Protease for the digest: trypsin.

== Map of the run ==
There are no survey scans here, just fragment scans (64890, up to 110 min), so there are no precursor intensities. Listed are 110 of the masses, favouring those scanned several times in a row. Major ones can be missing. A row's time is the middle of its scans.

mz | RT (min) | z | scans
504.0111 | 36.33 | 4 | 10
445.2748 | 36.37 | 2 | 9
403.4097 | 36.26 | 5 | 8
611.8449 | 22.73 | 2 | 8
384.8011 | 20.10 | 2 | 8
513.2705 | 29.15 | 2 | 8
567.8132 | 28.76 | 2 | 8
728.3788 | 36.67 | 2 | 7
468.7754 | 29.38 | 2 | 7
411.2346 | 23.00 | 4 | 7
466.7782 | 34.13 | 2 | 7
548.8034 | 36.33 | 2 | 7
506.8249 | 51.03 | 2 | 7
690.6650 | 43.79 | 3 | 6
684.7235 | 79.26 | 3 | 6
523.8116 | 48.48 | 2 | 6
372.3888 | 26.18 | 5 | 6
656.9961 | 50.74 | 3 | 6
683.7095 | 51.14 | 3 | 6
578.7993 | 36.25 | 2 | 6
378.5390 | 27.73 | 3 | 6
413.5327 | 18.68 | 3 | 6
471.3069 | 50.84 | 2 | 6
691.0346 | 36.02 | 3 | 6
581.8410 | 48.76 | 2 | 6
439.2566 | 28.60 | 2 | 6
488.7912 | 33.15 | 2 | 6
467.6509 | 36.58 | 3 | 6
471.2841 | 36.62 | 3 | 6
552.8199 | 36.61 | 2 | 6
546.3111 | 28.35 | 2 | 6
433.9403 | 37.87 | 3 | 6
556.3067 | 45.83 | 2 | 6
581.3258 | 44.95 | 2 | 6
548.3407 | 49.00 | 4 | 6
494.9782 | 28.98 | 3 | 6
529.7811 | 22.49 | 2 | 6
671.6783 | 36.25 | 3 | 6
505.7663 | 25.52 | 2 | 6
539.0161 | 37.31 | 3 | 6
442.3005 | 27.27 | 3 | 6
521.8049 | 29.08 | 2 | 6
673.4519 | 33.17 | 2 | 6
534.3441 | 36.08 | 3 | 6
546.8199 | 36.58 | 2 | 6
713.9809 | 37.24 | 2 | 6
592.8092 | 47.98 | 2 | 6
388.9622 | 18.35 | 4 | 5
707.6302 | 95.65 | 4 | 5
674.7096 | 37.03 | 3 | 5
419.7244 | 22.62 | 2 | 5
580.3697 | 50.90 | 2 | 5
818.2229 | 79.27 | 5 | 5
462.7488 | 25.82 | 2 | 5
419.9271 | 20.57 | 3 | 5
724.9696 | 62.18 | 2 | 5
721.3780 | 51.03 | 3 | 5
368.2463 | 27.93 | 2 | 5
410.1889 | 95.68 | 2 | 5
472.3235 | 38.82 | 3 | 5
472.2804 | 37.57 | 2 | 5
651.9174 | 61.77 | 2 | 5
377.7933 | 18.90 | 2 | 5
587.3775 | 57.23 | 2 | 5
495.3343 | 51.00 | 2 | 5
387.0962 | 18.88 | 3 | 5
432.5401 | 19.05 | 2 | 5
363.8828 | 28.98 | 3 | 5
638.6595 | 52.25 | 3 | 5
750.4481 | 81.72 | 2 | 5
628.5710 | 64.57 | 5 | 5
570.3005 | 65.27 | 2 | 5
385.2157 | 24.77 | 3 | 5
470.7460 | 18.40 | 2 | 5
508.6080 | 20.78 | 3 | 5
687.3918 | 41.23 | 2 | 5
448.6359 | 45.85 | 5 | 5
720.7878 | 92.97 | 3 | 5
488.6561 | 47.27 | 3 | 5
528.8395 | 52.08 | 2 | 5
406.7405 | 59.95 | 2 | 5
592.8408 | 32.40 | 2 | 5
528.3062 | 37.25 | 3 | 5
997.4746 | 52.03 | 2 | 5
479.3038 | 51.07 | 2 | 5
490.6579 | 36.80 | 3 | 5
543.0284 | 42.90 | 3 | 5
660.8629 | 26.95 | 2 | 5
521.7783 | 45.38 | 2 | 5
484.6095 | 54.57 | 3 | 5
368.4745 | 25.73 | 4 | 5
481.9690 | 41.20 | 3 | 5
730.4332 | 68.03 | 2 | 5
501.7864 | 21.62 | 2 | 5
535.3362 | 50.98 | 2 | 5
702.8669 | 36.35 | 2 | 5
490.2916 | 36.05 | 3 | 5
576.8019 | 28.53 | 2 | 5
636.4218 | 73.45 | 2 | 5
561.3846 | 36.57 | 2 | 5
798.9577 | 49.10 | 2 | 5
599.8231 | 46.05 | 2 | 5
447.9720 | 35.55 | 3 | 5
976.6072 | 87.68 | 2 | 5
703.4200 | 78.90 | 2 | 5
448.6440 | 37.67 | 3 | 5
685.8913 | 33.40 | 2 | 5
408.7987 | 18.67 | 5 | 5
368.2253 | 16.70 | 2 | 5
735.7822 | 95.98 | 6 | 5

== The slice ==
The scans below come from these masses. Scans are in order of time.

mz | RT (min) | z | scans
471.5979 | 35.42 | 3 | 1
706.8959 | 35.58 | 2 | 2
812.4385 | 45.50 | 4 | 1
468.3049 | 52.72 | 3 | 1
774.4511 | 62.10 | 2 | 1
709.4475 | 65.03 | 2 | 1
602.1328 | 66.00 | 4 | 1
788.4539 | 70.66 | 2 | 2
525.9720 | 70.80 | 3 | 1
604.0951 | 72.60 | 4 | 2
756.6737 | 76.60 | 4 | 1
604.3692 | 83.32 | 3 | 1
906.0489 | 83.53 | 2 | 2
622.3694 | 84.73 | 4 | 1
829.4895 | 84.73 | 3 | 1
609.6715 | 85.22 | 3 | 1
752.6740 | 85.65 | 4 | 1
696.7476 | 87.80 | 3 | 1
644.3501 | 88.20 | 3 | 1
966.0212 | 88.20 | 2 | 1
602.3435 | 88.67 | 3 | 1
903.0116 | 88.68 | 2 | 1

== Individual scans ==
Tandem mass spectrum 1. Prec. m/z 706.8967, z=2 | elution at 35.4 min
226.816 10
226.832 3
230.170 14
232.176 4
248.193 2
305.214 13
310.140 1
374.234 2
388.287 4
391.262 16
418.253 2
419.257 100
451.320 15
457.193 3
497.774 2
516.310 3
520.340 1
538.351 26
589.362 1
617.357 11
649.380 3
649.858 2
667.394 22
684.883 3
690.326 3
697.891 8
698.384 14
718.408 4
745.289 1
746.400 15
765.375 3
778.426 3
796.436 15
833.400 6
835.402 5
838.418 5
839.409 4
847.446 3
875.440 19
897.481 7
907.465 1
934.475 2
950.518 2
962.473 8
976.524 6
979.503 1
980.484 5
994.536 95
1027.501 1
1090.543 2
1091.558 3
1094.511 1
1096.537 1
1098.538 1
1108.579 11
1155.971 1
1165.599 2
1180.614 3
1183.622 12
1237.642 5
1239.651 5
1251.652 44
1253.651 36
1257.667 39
Ion assignments: 419.26 b1, 994.54 y6, 538.35 y2, 667.39 y3, 875.44 b5, 391.26 a1, 451.32 y1, 746.40 b4, 796.44 y4, 698.38 parent-NH3++, 305.21 tag ion, 617.36 b3, 697.89 parent-H2O++, 962.47 b6, 897.48 y5, 976.52 y6-H2O, 718.41 a4, 778.43 y4-H2O, 649.38 y3-H2O, 516.31 b2, 847.45 a5, 457.19 int PTEE, 497.77 y6++, 934.48 a6, 520.34 y2-H2O, 589.36 a3
Interpretation: [+304.2071]-NPTEESK[+304.2071], probability 99%

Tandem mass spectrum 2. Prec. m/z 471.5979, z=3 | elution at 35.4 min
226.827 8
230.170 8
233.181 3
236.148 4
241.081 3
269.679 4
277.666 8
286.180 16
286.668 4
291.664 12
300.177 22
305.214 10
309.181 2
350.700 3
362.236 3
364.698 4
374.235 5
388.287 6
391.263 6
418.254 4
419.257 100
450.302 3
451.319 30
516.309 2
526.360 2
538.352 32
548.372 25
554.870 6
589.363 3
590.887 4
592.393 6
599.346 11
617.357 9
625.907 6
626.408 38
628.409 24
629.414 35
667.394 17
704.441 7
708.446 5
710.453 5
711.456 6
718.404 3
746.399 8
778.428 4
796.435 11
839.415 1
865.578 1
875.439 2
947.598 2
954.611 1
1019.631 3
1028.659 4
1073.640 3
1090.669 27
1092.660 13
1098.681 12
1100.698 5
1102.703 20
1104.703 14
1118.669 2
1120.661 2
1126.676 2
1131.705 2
Same neutral mass as scan 1, in a different charge state and at about the same time. The peaks in common include scan 1's b2, b3, b4, b5, y1, y2, y3 and y4.
Ion assignments: 419.26 b1, 538.35 y2, 451.32 y1, 667.39 y3, 796.44 y4, 599.35 b3-H2O, 305.21 tag ion, 617.36 b3, 746.40 b4, 391.26 a1, 269.68 y2++, 778.43 y4-H2O, 589.36 a3, 718.40 a4, 516.31 b2, 875.44 b5
Interpretation: [+304.2071]-NPTEESK[+304.2071], probability 90%

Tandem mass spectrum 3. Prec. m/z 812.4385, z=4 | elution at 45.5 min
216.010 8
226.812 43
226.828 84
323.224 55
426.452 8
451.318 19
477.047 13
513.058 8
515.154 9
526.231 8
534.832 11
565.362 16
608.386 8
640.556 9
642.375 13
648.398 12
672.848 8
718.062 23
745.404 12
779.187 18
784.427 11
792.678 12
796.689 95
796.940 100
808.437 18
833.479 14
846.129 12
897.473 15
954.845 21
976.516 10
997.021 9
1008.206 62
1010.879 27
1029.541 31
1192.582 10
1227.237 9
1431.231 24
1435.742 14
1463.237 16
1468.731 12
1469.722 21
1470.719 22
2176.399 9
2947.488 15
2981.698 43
Ion assignments: none
Interpretation: none found

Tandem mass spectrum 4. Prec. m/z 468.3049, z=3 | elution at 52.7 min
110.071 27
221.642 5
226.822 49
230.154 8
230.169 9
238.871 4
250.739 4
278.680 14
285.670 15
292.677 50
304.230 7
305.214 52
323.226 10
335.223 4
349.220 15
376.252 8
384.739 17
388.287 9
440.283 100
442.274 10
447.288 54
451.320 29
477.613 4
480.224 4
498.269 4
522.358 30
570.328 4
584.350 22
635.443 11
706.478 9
Ion assignments: 305.21 tag ion, 292.68 b3++, 522.36 y2, 451.32 y1, 110.07 imm H, 584.35 b3, 349.22 b4++, 706.48 y4, 376.25 b1
Interpretation: [+304.2071]-AHALIAAK[+304.2071], probability 55% or [+304.2071]-AHALAIAK[+304.2071], probability 10%
These differ by one swap of neighbours.

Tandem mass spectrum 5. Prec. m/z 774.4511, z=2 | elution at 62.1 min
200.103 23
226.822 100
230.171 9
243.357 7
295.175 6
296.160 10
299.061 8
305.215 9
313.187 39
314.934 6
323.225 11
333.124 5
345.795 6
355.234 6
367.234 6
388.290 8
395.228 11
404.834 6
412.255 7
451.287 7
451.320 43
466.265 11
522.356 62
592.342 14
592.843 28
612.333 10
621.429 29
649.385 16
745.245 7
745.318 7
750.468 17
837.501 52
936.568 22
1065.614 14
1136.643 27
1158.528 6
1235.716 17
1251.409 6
Ion assignments: 522.36 y2, 837.50 y5, 451.32 y1, 313.19 b3, 621.43 y3, 1136.64 y8, 200.10 b2, 936.57 y6, 1235.72 y9, 750.47 y4, 1065.61 y7, 466.27 b5-NH3, 395.23 b4-NH3, 296.16 b3-NH3, 612.33 b6, 305.22 tag ion, 412.26 b4, 295.18 b3-H2O, 355.23 int AIVA
Interpretation: QAIVAEVSEVAK[+304.2071], probability 99%

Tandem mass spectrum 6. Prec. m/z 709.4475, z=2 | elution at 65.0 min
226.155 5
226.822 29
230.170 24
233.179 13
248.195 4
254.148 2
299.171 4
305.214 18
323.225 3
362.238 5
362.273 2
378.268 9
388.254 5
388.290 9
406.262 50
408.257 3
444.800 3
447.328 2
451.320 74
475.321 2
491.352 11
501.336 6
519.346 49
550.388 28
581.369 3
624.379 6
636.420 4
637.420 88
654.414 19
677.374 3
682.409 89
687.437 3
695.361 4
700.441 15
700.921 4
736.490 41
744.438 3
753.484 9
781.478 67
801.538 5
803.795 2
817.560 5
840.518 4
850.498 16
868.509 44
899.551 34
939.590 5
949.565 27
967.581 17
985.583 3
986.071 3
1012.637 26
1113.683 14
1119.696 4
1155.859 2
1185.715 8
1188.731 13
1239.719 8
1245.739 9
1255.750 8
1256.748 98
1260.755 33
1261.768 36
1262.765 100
Ion assignments: 682.41 b3, 637.42 y3, 451.32 y1, 781.48 b4, 406.26 b1, 519.35 b2, 868.51 b5, 736.49 y4, 899.55 y5, 550.39 y2, 949.57 b6-H2O, 1012.64 y6, 654.41 a3, 305.21 tag ion, 967.58 b6, 850.50 b5-H2O, 700.44 parent-H2O++, 491.35 a2, 753.48 a4, 378.27 a1, 501.34 b2-H2O, 840.52 a5
Interpretation: [+304.2071]-TLYVSVK[+304.2071], probability 99%

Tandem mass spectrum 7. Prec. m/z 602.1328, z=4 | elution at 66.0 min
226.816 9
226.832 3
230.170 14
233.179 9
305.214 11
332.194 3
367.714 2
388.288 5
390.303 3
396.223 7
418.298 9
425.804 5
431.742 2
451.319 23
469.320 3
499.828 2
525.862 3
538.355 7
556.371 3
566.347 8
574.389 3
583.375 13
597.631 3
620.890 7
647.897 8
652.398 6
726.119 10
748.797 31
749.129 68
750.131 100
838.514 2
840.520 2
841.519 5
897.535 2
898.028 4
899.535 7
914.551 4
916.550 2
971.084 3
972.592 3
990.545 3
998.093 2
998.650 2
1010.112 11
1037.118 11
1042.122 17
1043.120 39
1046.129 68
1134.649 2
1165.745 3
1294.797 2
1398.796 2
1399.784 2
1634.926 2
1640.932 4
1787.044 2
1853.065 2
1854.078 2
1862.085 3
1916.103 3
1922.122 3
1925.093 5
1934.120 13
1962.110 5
Ion assignments: 451.32 y1, 583.38 b5++, 305.21 tag ion, 418.30 b1, 566.35 y2, 647.90 b6++, 620.89 y5++, 652.40 b9+++, 425.80 b2++, 525.86 b4++, 597.63 parent-H2O++++, 556.37 y4++, 390.30 a1, 1165.75 b5, 469.32 b3++, 499.83 y3++, 1294.80 b6, 998.65 y3
Interpretation: [+304.2071]-LK[+304.2071]SLDEIK[+304.2071]DK[+304.2071], probability 99%

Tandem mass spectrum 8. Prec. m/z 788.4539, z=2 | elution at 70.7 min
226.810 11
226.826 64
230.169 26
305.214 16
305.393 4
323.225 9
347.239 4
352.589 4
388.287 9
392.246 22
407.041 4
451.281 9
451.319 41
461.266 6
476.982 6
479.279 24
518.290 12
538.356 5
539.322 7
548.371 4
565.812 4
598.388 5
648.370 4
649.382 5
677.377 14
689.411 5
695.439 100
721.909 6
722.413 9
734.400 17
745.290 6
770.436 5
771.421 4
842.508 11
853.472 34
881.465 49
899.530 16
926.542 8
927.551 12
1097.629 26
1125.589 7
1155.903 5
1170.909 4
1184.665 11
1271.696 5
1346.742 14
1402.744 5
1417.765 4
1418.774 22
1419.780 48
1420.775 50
Ion assignments: 695.44 y3, 881.47 b6, 451.32 y1, 853.47 a6, 1097.63 y7, 479.28 b2, 392.25 b1, 734.40 b5, 305.21 tag ion, 899.53 y5, 677.38 b4, 1184.67 y8, 842.51 y4, 451.28 a2, 1125.59 b8, 461.27 b2-H2O, 649.38 a4, 598.39 y2
Interpretation: [+304.2071]-SSPTGFPFK[+304.2071], probability 99%

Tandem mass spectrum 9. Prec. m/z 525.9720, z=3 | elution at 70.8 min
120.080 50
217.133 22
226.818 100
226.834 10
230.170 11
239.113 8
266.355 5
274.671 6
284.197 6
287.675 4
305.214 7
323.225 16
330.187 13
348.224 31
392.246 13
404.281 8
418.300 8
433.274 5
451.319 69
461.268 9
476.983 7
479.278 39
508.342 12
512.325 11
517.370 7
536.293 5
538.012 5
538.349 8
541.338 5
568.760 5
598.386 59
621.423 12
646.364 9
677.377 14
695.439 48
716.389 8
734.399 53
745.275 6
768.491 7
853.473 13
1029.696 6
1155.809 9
The same neutral mass as scan 8, in a different charge state and at about the same time. Recurring here: scan 8's b1, b2, b4, b5, y1, y2 and y3.
Ion assignments: 451.32 y1, 598.39 y2, 734.40 b5, 120.08 imm F, 695.44 y3, 479.28 b2, 348.22 y3++, 677.38 b4, 392.25 b1, 461.27 b2-H2O, 716.39 b5-H2O, 305.21 tag ion
Interpretation: [+304.2071]-SSPTGFPFK[+304.2071], probability 99%

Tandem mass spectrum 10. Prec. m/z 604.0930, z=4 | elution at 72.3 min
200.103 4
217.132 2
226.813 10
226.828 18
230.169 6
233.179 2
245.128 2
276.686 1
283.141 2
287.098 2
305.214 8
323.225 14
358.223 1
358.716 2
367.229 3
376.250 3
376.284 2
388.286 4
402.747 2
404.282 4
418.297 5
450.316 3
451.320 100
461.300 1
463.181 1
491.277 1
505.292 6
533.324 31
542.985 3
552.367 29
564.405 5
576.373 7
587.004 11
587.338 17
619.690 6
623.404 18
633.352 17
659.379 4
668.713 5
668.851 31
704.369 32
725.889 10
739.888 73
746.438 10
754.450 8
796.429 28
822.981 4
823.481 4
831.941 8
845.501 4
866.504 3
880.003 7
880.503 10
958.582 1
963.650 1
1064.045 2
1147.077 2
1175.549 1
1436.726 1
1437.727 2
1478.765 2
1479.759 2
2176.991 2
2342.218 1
Ion assignments: 451.32 y1, 739.89 b10++, 704.37 b9++, 668.85 b8++, 552.37 y2, 796.43 b11++, 623.40 y3, 305.21 tag ion, 831.94 b12++, 418.30 b1, 200.10 int AQ, 367.23 y4-H2O++, 1479.76 b10 isotope, 1478.77 b10, 402.75 y5-H2O++, 276.69 y2++, 463.18 int PYSD
Interpretation: [+304.2071]-LNWRPYSDAALAQATK[+304.2071], probability 99%

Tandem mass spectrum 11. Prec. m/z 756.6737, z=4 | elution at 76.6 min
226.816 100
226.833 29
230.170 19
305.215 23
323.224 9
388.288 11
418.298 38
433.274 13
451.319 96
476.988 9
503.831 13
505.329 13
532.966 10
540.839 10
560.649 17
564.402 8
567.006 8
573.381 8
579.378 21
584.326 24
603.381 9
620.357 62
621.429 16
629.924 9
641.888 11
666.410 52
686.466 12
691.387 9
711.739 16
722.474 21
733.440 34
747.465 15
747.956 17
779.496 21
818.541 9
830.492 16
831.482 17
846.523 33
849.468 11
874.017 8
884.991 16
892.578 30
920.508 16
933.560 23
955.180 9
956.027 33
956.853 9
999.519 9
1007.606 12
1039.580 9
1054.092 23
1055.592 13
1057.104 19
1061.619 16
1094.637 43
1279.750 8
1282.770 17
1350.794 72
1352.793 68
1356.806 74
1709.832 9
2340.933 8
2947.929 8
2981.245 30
Ion assignments: 451.32 y1, 956.03 b13++, 584.33 y8-NH3++, 305.22 tag ion, 722.47 y4, 1282.77 b6, 884.99 b11++, 621.43 y3, 920.51 b12++, 503.83 b4++, 849.47 b10++, 641.89 b6++, 564.40 y2
Interpretation: [+304.2071]-TAPK[+304.2071]FEDQATAAAMLM[+15.9949]TGIK[+304.2071], probability 65% or [+304.2071]-TAPK[+304.2071]FEDQATAAAM[+15.9949]LMTGIK[+304.2071], probability 30%
The peaks do not settle the modification site.
Apparently also in the isolation window: [+304.2071]-LSDLLSQK[+304.2071] (2+), giving 505.33 b2, 579.38 y2, 620.36 b3, 666.41 y3, 733.44 b4, 779.50 y4, 846.52 b5, 892.58 y5, 933.56 b6, 1007.61 y6, 1061.62 b7, 1094.64 y7

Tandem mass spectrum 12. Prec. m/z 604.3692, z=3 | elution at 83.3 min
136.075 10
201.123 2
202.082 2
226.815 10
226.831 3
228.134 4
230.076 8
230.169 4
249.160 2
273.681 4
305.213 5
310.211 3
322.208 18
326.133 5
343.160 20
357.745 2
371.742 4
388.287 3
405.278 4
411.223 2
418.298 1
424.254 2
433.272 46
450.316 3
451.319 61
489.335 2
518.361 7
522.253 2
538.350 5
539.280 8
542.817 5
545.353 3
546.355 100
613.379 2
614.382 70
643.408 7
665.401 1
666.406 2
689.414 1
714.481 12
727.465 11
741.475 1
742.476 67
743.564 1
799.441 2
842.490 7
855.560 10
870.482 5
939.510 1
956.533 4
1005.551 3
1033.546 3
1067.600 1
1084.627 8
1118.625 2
Ion assignments: 546.36 b2, 614.38 y2, 742.48 b4, 451.32 y1, 433.27 b1, 343.16 int LND, 714.48 a4, 727.47 y3, 136.08 imm Y, 855.56 b5, 1084.63 b7, 230.08 int ND, 539.28 int PVLND, 518.36 a2, 842.49 y4, 643.41 b3, 305.21 tag ion, 956.53 y5, 228.13 int LN, 405.28 a1, 310.21 int LPV, 202.08 int ND-CO, 424.25 int PVLN, 1067.60 b7-NH3, 939.51 y5-NH3
Interpretation: [+304.2071]-QLPVLNDLYK[+304.2071], probability 99%

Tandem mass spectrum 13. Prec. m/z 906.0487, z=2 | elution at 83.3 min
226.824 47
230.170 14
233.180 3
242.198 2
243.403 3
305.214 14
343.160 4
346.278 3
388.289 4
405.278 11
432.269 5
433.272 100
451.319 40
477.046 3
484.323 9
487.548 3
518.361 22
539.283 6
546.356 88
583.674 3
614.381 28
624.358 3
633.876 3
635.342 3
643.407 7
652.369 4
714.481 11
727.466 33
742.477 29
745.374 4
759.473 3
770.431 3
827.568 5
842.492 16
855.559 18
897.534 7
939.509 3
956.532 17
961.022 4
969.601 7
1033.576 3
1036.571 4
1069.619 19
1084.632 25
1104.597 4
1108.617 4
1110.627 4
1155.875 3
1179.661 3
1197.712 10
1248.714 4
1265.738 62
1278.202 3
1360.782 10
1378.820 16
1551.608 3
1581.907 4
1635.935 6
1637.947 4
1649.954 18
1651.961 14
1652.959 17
The same neutral mass as scan 12, in a different charge state and at about the same time. Shared peaks include scan 12's b4, b5, b7, y1, y2, y3, y4 and y5.
Ion assignments: 433.27 b1, 546.36 b2, 1265.74 y8, 451.32 y1, 727.47 y3, 742.48 b4, 614.38 y2, 1084.63 b7, 518.36 a2, 1069.62 y6, 855.56 b5, 956.53 y5, 1378.82 y9, 842.49 y4, 305.21 tag ion, 714.48 a4, 405.28 a1, 1360.78 b9, 1197.71 b8, 897.53 parent-NH3++, 643.41 b3, 969.60 b6, 539.28 int PVLND, 827.57 a5, 1248.71 y8-NH3, 343.16 int LND, 652.37 int PVLNDL, 939.51 y5-NH3
Interpretation: [+304.2071]-QLPVLNDLYK[+304.2071], probability 99%

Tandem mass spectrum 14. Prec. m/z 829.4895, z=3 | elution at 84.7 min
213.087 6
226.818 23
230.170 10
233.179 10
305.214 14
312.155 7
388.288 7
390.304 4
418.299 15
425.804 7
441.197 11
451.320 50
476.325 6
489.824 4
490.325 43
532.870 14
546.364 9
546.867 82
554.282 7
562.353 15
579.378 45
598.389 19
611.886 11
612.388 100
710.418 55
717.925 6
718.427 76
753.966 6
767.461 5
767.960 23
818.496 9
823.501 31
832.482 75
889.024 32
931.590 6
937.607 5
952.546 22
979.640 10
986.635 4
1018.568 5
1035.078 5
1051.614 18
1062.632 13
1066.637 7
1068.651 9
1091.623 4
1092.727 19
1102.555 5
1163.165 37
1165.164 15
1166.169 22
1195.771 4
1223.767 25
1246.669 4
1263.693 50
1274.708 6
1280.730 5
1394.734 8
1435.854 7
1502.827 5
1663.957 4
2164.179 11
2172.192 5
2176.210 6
Ion assignments: 612.39 b5++, 546.87 b4++, 718.43 b7++, 832.48 b9++, 710.42 y3, 451.32 y1, 1263.69 y8, 579.38 y2, 490.33 b3++, 889.02 b10++, 823.50 y4, 1223.77 b5, 767.96 b8++, 952.55 y5, 1092.73 b4, 1051.61 y6, 418.30 b1, 562.35 y2-NH3, 305.21 tag ion, 441.20 int PDVE, 979.64 b3, 1394.73 y9, 554.28 int PDVEL, 425.80 b2++, 1435.85 b7, 312.16 int PDV, 213.09 int PD, 1035.08 y12++, 1018.57 b12++, 1195.77 a5, 1663.96 b9, 1246.67 y8-NH3, 390.30 a1
Interpretation: [+304.2071]-LK[+304.2071]ELMPDVELMQK[+304.2071], probability 99%

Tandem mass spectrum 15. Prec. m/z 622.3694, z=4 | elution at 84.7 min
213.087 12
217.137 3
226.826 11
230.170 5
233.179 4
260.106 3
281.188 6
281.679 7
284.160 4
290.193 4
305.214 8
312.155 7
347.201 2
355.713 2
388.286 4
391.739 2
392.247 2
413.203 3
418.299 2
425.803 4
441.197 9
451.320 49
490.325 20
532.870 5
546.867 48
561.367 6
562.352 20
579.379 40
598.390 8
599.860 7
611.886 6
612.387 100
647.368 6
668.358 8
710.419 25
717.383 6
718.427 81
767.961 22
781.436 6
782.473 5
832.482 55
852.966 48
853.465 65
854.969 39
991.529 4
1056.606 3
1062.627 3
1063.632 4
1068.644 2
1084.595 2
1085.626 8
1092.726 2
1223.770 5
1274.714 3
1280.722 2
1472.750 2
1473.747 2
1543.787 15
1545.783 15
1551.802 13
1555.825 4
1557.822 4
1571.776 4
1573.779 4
The same neutral mass as scan 14, at another charge and at about the same time. Recurring here: that scan's b5, b5++, b7++, b8++, b9++, y1, y2 and y3.
Ion assignments: 612.39 b5++, 718.43 b7++, 832.48 b9++, 451.32 y1, 546.87 b4++, 579.38 y2, 710.42 y3, 767.96 b8++, 562.35 y2-NH3, 490.33 b3++, 213.09 int PD, 441.20 int PDVE, 305.21 tag ion, 312.16 int PDV, 281.68 y2-NH3++, 561.37 y2-H2O, 1223.77 b5, 290.19 y2++, 425.80 b2++, 260.11 int MQ, 1092.73 b4, 418.30 b1, 347.20 y3-NH3++, 355.71 y3++
Interpretation: [+304.2071]-LK[+304.2071]ELMPDVELMQK[+304.2071], probability 99%

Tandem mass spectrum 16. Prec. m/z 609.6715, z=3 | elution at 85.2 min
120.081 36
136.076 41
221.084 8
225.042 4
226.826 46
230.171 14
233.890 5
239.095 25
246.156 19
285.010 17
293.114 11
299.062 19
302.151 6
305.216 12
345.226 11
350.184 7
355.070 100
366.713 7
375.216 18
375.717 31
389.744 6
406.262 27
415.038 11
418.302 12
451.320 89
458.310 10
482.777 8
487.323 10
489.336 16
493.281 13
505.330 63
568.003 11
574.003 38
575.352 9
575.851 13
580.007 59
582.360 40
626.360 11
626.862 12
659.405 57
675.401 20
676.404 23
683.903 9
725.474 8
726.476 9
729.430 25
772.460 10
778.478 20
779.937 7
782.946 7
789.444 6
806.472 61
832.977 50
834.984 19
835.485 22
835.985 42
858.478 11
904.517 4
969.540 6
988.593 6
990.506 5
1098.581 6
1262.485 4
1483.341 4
Ion assignments: 451.32 y1, 505.33 b2, 806.47 b5, 659.41 b4, 136.08 imm Y, 582.36 y2, 120.08 imm F, 406.26 b1, 729.43 y3, 778.48 a5, 305.22 tag ion, 858.48 y4, 487.32 b2-H2O, 969.54 b6, 302.15 int PGF, 1098.58 b7
Interpretation: [+304.2071]-TVPGFYEFMK[+304.2071], probability 55% or [+304.2071]-SIPGFYEFMK[+304.2071], probability 40%
Different peptides fit this precursor.

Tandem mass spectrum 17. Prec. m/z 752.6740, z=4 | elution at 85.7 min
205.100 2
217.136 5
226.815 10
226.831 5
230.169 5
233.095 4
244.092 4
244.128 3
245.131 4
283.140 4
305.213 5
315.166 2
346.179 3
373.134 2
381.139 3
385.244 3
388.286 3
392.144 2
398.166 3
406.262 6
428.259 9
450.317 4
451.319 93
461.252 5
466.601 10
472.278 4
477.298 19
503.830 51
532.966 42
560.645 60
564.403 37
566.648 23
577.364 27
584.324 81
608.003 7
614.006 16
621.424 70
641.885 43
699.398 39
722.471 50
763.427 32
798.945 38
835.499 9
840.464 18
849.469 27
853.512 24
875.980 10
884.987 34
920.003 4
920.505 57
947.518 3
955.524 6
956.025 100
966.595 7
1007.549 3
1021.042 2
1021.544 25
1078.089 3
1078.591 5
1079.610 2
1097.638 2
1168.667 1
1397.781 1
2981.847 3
Ion assignments: 956.03 b13++, 451.32 y1, 621.42 y3, 920.51 b12++, 503.83 b4++, 722.47 y4, 641.89 b6++, 699.40 b7++, 798.95 b9++, 564.40 y2, 884.99 b11++, 763.43 b8++, 849.47 b10++, 577.36 b5++, 1021.54 b14++, 853.51 y5, 477.30 b2, 840.46 b10-H2O++, 875.98 b11-H2O++, 835.50 y5-H2O, 966.60 y6, 406.26 b1, 217.14 int ML-CO, 1078.59 b15++ isotope, 305.21 tag ion, 245.13 int ML, 233.10 int MT, 244.09 int DQ, 1078.09 b15++, 244.13 int ATA, 947.52 b13-NH3++, 346.18 int LMT, 392.14 int FED, 205.10 int MT-CO, 315.17 int ATAA, 1097.64 y7, 373.13 int EDQ, 1168.67 y8, 1397.78 b7
Interpretation: [+304.2071]-TAPK[+304.2071]FEDQATAAAMLMTGIK[+304.2071], probability 99%

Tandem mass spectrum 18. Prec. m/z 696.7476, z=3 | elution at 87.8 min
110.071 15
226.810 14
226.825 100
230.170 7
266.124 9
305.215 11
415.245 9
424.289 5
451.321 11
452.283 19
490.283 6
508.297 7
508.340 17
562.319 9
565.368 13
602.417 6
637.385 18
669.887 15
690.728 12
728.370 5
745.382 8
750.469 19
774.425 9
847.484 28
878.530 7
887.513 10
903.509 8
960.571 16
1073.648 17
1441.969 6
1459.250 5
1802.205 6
Ion assignments: 847.48 b5, 750.47 y4, 637.39 y3, 1073.65 b7, 508.34 y2, 960.57 b6, 110.07 imm H, 669.89 b9++, 305.22 tag ion, 451.32 y1, 562.32 b2, 878.53 y5, 508.30 y6++
Interpretation: [+304.2071]-QELTAILHQLEGK[+304.2071], probability 99%

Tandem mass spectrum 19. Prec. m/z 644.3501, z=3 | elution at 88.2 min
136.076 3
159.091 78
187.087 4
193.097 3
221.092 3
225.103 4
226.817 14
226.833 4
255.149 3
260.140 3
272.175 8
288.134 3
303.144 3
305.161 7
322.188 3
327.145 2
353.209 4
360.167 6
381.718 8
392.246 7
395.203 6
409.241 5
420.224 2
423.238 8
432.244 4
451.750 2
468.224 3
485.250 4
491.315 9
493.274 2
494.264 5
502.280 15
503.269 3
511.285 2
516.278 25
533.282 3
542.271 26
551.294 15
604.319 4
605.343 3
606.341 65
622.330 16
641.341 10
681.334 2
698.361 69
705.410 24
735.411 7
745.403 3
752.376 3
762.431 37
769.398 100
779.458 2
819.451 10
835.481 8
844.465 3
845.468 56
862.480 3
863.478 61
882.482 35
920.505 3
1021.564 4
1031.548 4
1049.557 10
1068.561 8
Ion assignments: 769.40 y7, 159.09 imm W, 698.36 y6, 606.34 b3, 863.48 b6, 845.47 b6-H2O, 762.43 b5, 882.48 y8, 542.27 y4, 705.41 b4, 1049.56 b7, 641.34 y5, 491.32 b2, 1068.56 y9, 835.48 a6, 392.25 b1, 305.16 y2-NH3, 485.25 y3, 1031.55 b7-H2O, 1021.56 a7, 193.10 int GY-CO, 136.08 imm Y, 752.38 y7-NH3, 322.19 y2, 221.09 int GY, 468.22 y3-NH3, 260.14 int TW-CO, 288.13 int TW, 681.33 y6-NH3
Interpretation: [+304.2071]-SVDVGTWIAGVGYRF, probability 99%

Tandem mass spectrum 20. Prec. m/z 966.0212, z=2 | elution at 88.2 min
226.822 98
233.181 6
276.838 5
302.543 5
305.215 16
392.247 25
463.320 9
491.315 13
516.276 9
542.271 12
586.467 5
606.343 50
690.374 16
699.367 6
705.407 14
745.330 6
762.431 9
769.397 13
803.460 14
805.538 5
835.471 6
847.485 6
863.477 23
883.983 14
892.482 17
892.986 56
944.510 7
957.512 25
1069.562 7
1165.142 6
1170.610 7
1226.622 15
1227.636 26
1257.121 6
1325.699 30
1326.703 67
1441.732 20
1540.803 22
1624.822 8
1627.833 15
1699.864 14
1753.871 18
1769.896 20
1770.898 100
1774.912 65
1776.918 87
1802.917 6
The same neutral mass as scan 19, in a different charge state and at about the same time. The peaks in common include scan 19's b1, b2, b3, b4, b5, b6, y4 and y7.
Ion assignments: 606.34 b3, 1325.70 y12, 957.51 parent-NH3++, 392.25 b1, 863.48 b6, 305.22 tag ion, 1226.62 y11, 705.41 b4, 491.32 b2, 769.40 y7, 542.27 y4, 762.43 b5, 463.32 a2
Interpretation: [+304.2071]-SVDVGTWIAGVGYRF, probability 99%

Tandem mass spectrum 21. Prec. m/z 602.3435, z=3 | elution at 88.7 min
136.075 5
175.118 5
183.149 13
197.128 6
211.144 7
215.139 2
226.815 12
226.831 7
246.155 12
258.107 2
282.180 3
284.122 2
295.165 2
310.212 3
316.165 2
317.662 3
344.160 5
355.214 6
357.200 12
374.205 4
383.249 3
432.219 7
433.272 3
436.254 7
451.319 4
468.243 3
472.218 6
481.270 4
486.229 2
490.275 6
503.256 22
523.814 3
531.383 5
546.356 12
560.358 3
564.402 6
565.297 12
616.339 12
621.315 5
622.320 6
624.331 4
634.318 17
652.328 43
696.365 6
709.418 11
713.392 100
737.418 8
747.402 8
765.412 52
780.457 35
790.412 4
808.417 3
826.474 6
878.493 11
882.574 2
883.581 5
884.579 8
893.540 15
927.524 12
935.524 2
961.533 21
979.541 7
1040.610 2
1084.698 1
Ion assignments: 713.39 y7, 765.41 b4, 652.33 b3, 503.26 y5, 961.53 b6-H2O, 634.32 b3-H2O, 183.15 int LP-CO, 927.52 y9, 616.34 y6, 357.20 y7++, 246.16 y2, 565.30 b2, 878.49 b5, 737.42 a4, 747.40 b4-H2O, 436.25 b1, 432.22 y4, 211.14 int LP, 979.54 b6, 696.37 y7-NH3, 197.13 int LT-H2O, 826.47 y8, 175.12 y1, 624.33 a3, 282.18 int PLA, 468.24 int PLAGE, 258.11 int AGE, 486.23 y5-NH3, 215.14 int LT, 1040.61 y10
Interpretation: [+304.2071]-MESLLTLPLAGEAR, probability 99%

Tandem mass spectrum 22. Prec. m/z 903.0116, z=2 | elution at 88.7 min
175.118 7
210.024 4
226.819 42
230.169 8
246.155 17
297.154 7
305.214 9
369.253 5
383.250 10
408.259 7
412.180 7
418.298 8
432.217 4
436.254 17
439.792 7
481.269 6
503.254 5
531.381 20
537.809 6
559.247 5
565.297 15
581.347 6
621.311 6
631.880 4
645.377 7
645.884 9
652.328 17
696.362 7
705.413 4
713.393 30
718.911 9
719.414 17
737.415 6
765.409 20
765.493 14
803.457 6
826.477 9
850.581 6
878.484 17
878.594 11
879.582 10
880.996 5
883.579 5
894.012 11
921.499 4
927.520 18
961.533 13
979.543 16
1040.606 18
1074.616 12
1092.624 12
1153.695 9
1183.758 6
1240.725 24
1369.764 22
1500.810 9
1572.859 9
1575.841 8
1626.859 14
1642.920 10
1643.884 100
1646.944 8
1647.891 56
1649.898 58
Same neutral mass as scan 21, at another charge and at about the same time. Recurring here: scan 21's y1, y2, y4, y5, y7, y8, y9 and y10.
Ion assignments: 713.39 y7, 1240.73 y12, 1369.76 y13, 765.41 b4, 1040.61 y10, 927.52 y9, 436.25 b1, 246.16 y2, 878.48 b5, 652.33 b3, 979.54 b6, 565.30 b2, 961.53 b6-H2O, 1092.62 b7, 1074.62 b7-H2O, 894.01 parent-H2O++, 826.48 y8, 305.21 tag ion, 1153.70 y11, 175.12 y1, 696.36 y7-NH3, 408.26 a1, 737.42 a4, 503.25 y5, 432.22 y4
Interpretation: [+304.2071]-MESLLTLPLAGEAR, probability 99%

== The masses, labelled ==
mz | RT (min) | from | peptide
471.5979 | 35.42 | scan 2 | [+304.2071]-NPTEESK[+304.2071]
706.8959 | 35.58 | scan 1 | [+304.2071]-NPTEESK[+304.2071]
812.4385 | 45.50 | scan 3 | not assigned
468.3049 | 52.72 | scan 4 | [+304.2071]-AHALIAAK[+304.2071] (uncertain)
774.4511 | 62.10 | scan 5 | QAIVAEVSEVAK[+304.2071]
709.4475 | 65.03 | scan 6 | [+304.2071]-TLYVSVK[+304.2071]
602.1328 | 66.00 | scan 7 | [+304.2071]-LK[+304.2071]SLDEIK[+304.2071]DK[+304.2071]
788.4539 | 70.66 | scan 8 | [+304.2071]-SSPTGFPFK[+304.2071]
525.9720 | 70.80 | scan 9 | [+304.2071]-SSPTGFPFK[+304.2071]
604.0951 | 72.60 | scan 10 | [+304.2071]-LNWRPYSDAALAQATK[+304.2071]
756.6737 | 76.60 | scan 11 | [+304.2071]-TAPK[+304.2071]FEDQATAAAMLM[+15.9949]TGIK[+304.2071] (site uncertain)
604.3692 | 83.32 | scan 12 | [+304.2071]-QLPVLNDLYK[+304.2071]
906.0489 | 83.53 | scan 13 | [+304.2071]-QLPVLNDLYK[+304.2071]
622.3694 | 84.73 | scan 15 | [+304.2071]-LK[+304.2071]ELMPDVELMQK[+304.2071]
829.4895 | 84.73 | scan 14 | [+304.2071]-LK[+304.2071]ELMPDVELMQK[+304.2071]
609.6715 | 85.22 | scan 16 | [+304.2071]-TVPGFYEFMK[+304.2071] (uncertain)
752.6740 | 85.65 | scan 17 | [+304.2071]-TAPK[+304.2071]FEDQATAAAMLMTGIK[+304.2071]
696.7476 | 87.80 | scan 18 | [+304.2071]-QELTAILHQLEGK[+304.2071]
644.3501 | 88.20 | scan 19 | [+304.2071]-SVDVGTWIAGVGYRF
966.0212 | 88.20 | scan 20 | [+304.2071]-SVDVGTWIAGVGYRF
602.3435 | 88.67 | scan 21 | [+304.2071]-MESLLTLPLAGEAR
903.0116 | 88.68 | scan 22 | [+304.2071]-MESLLTLPLAGEAR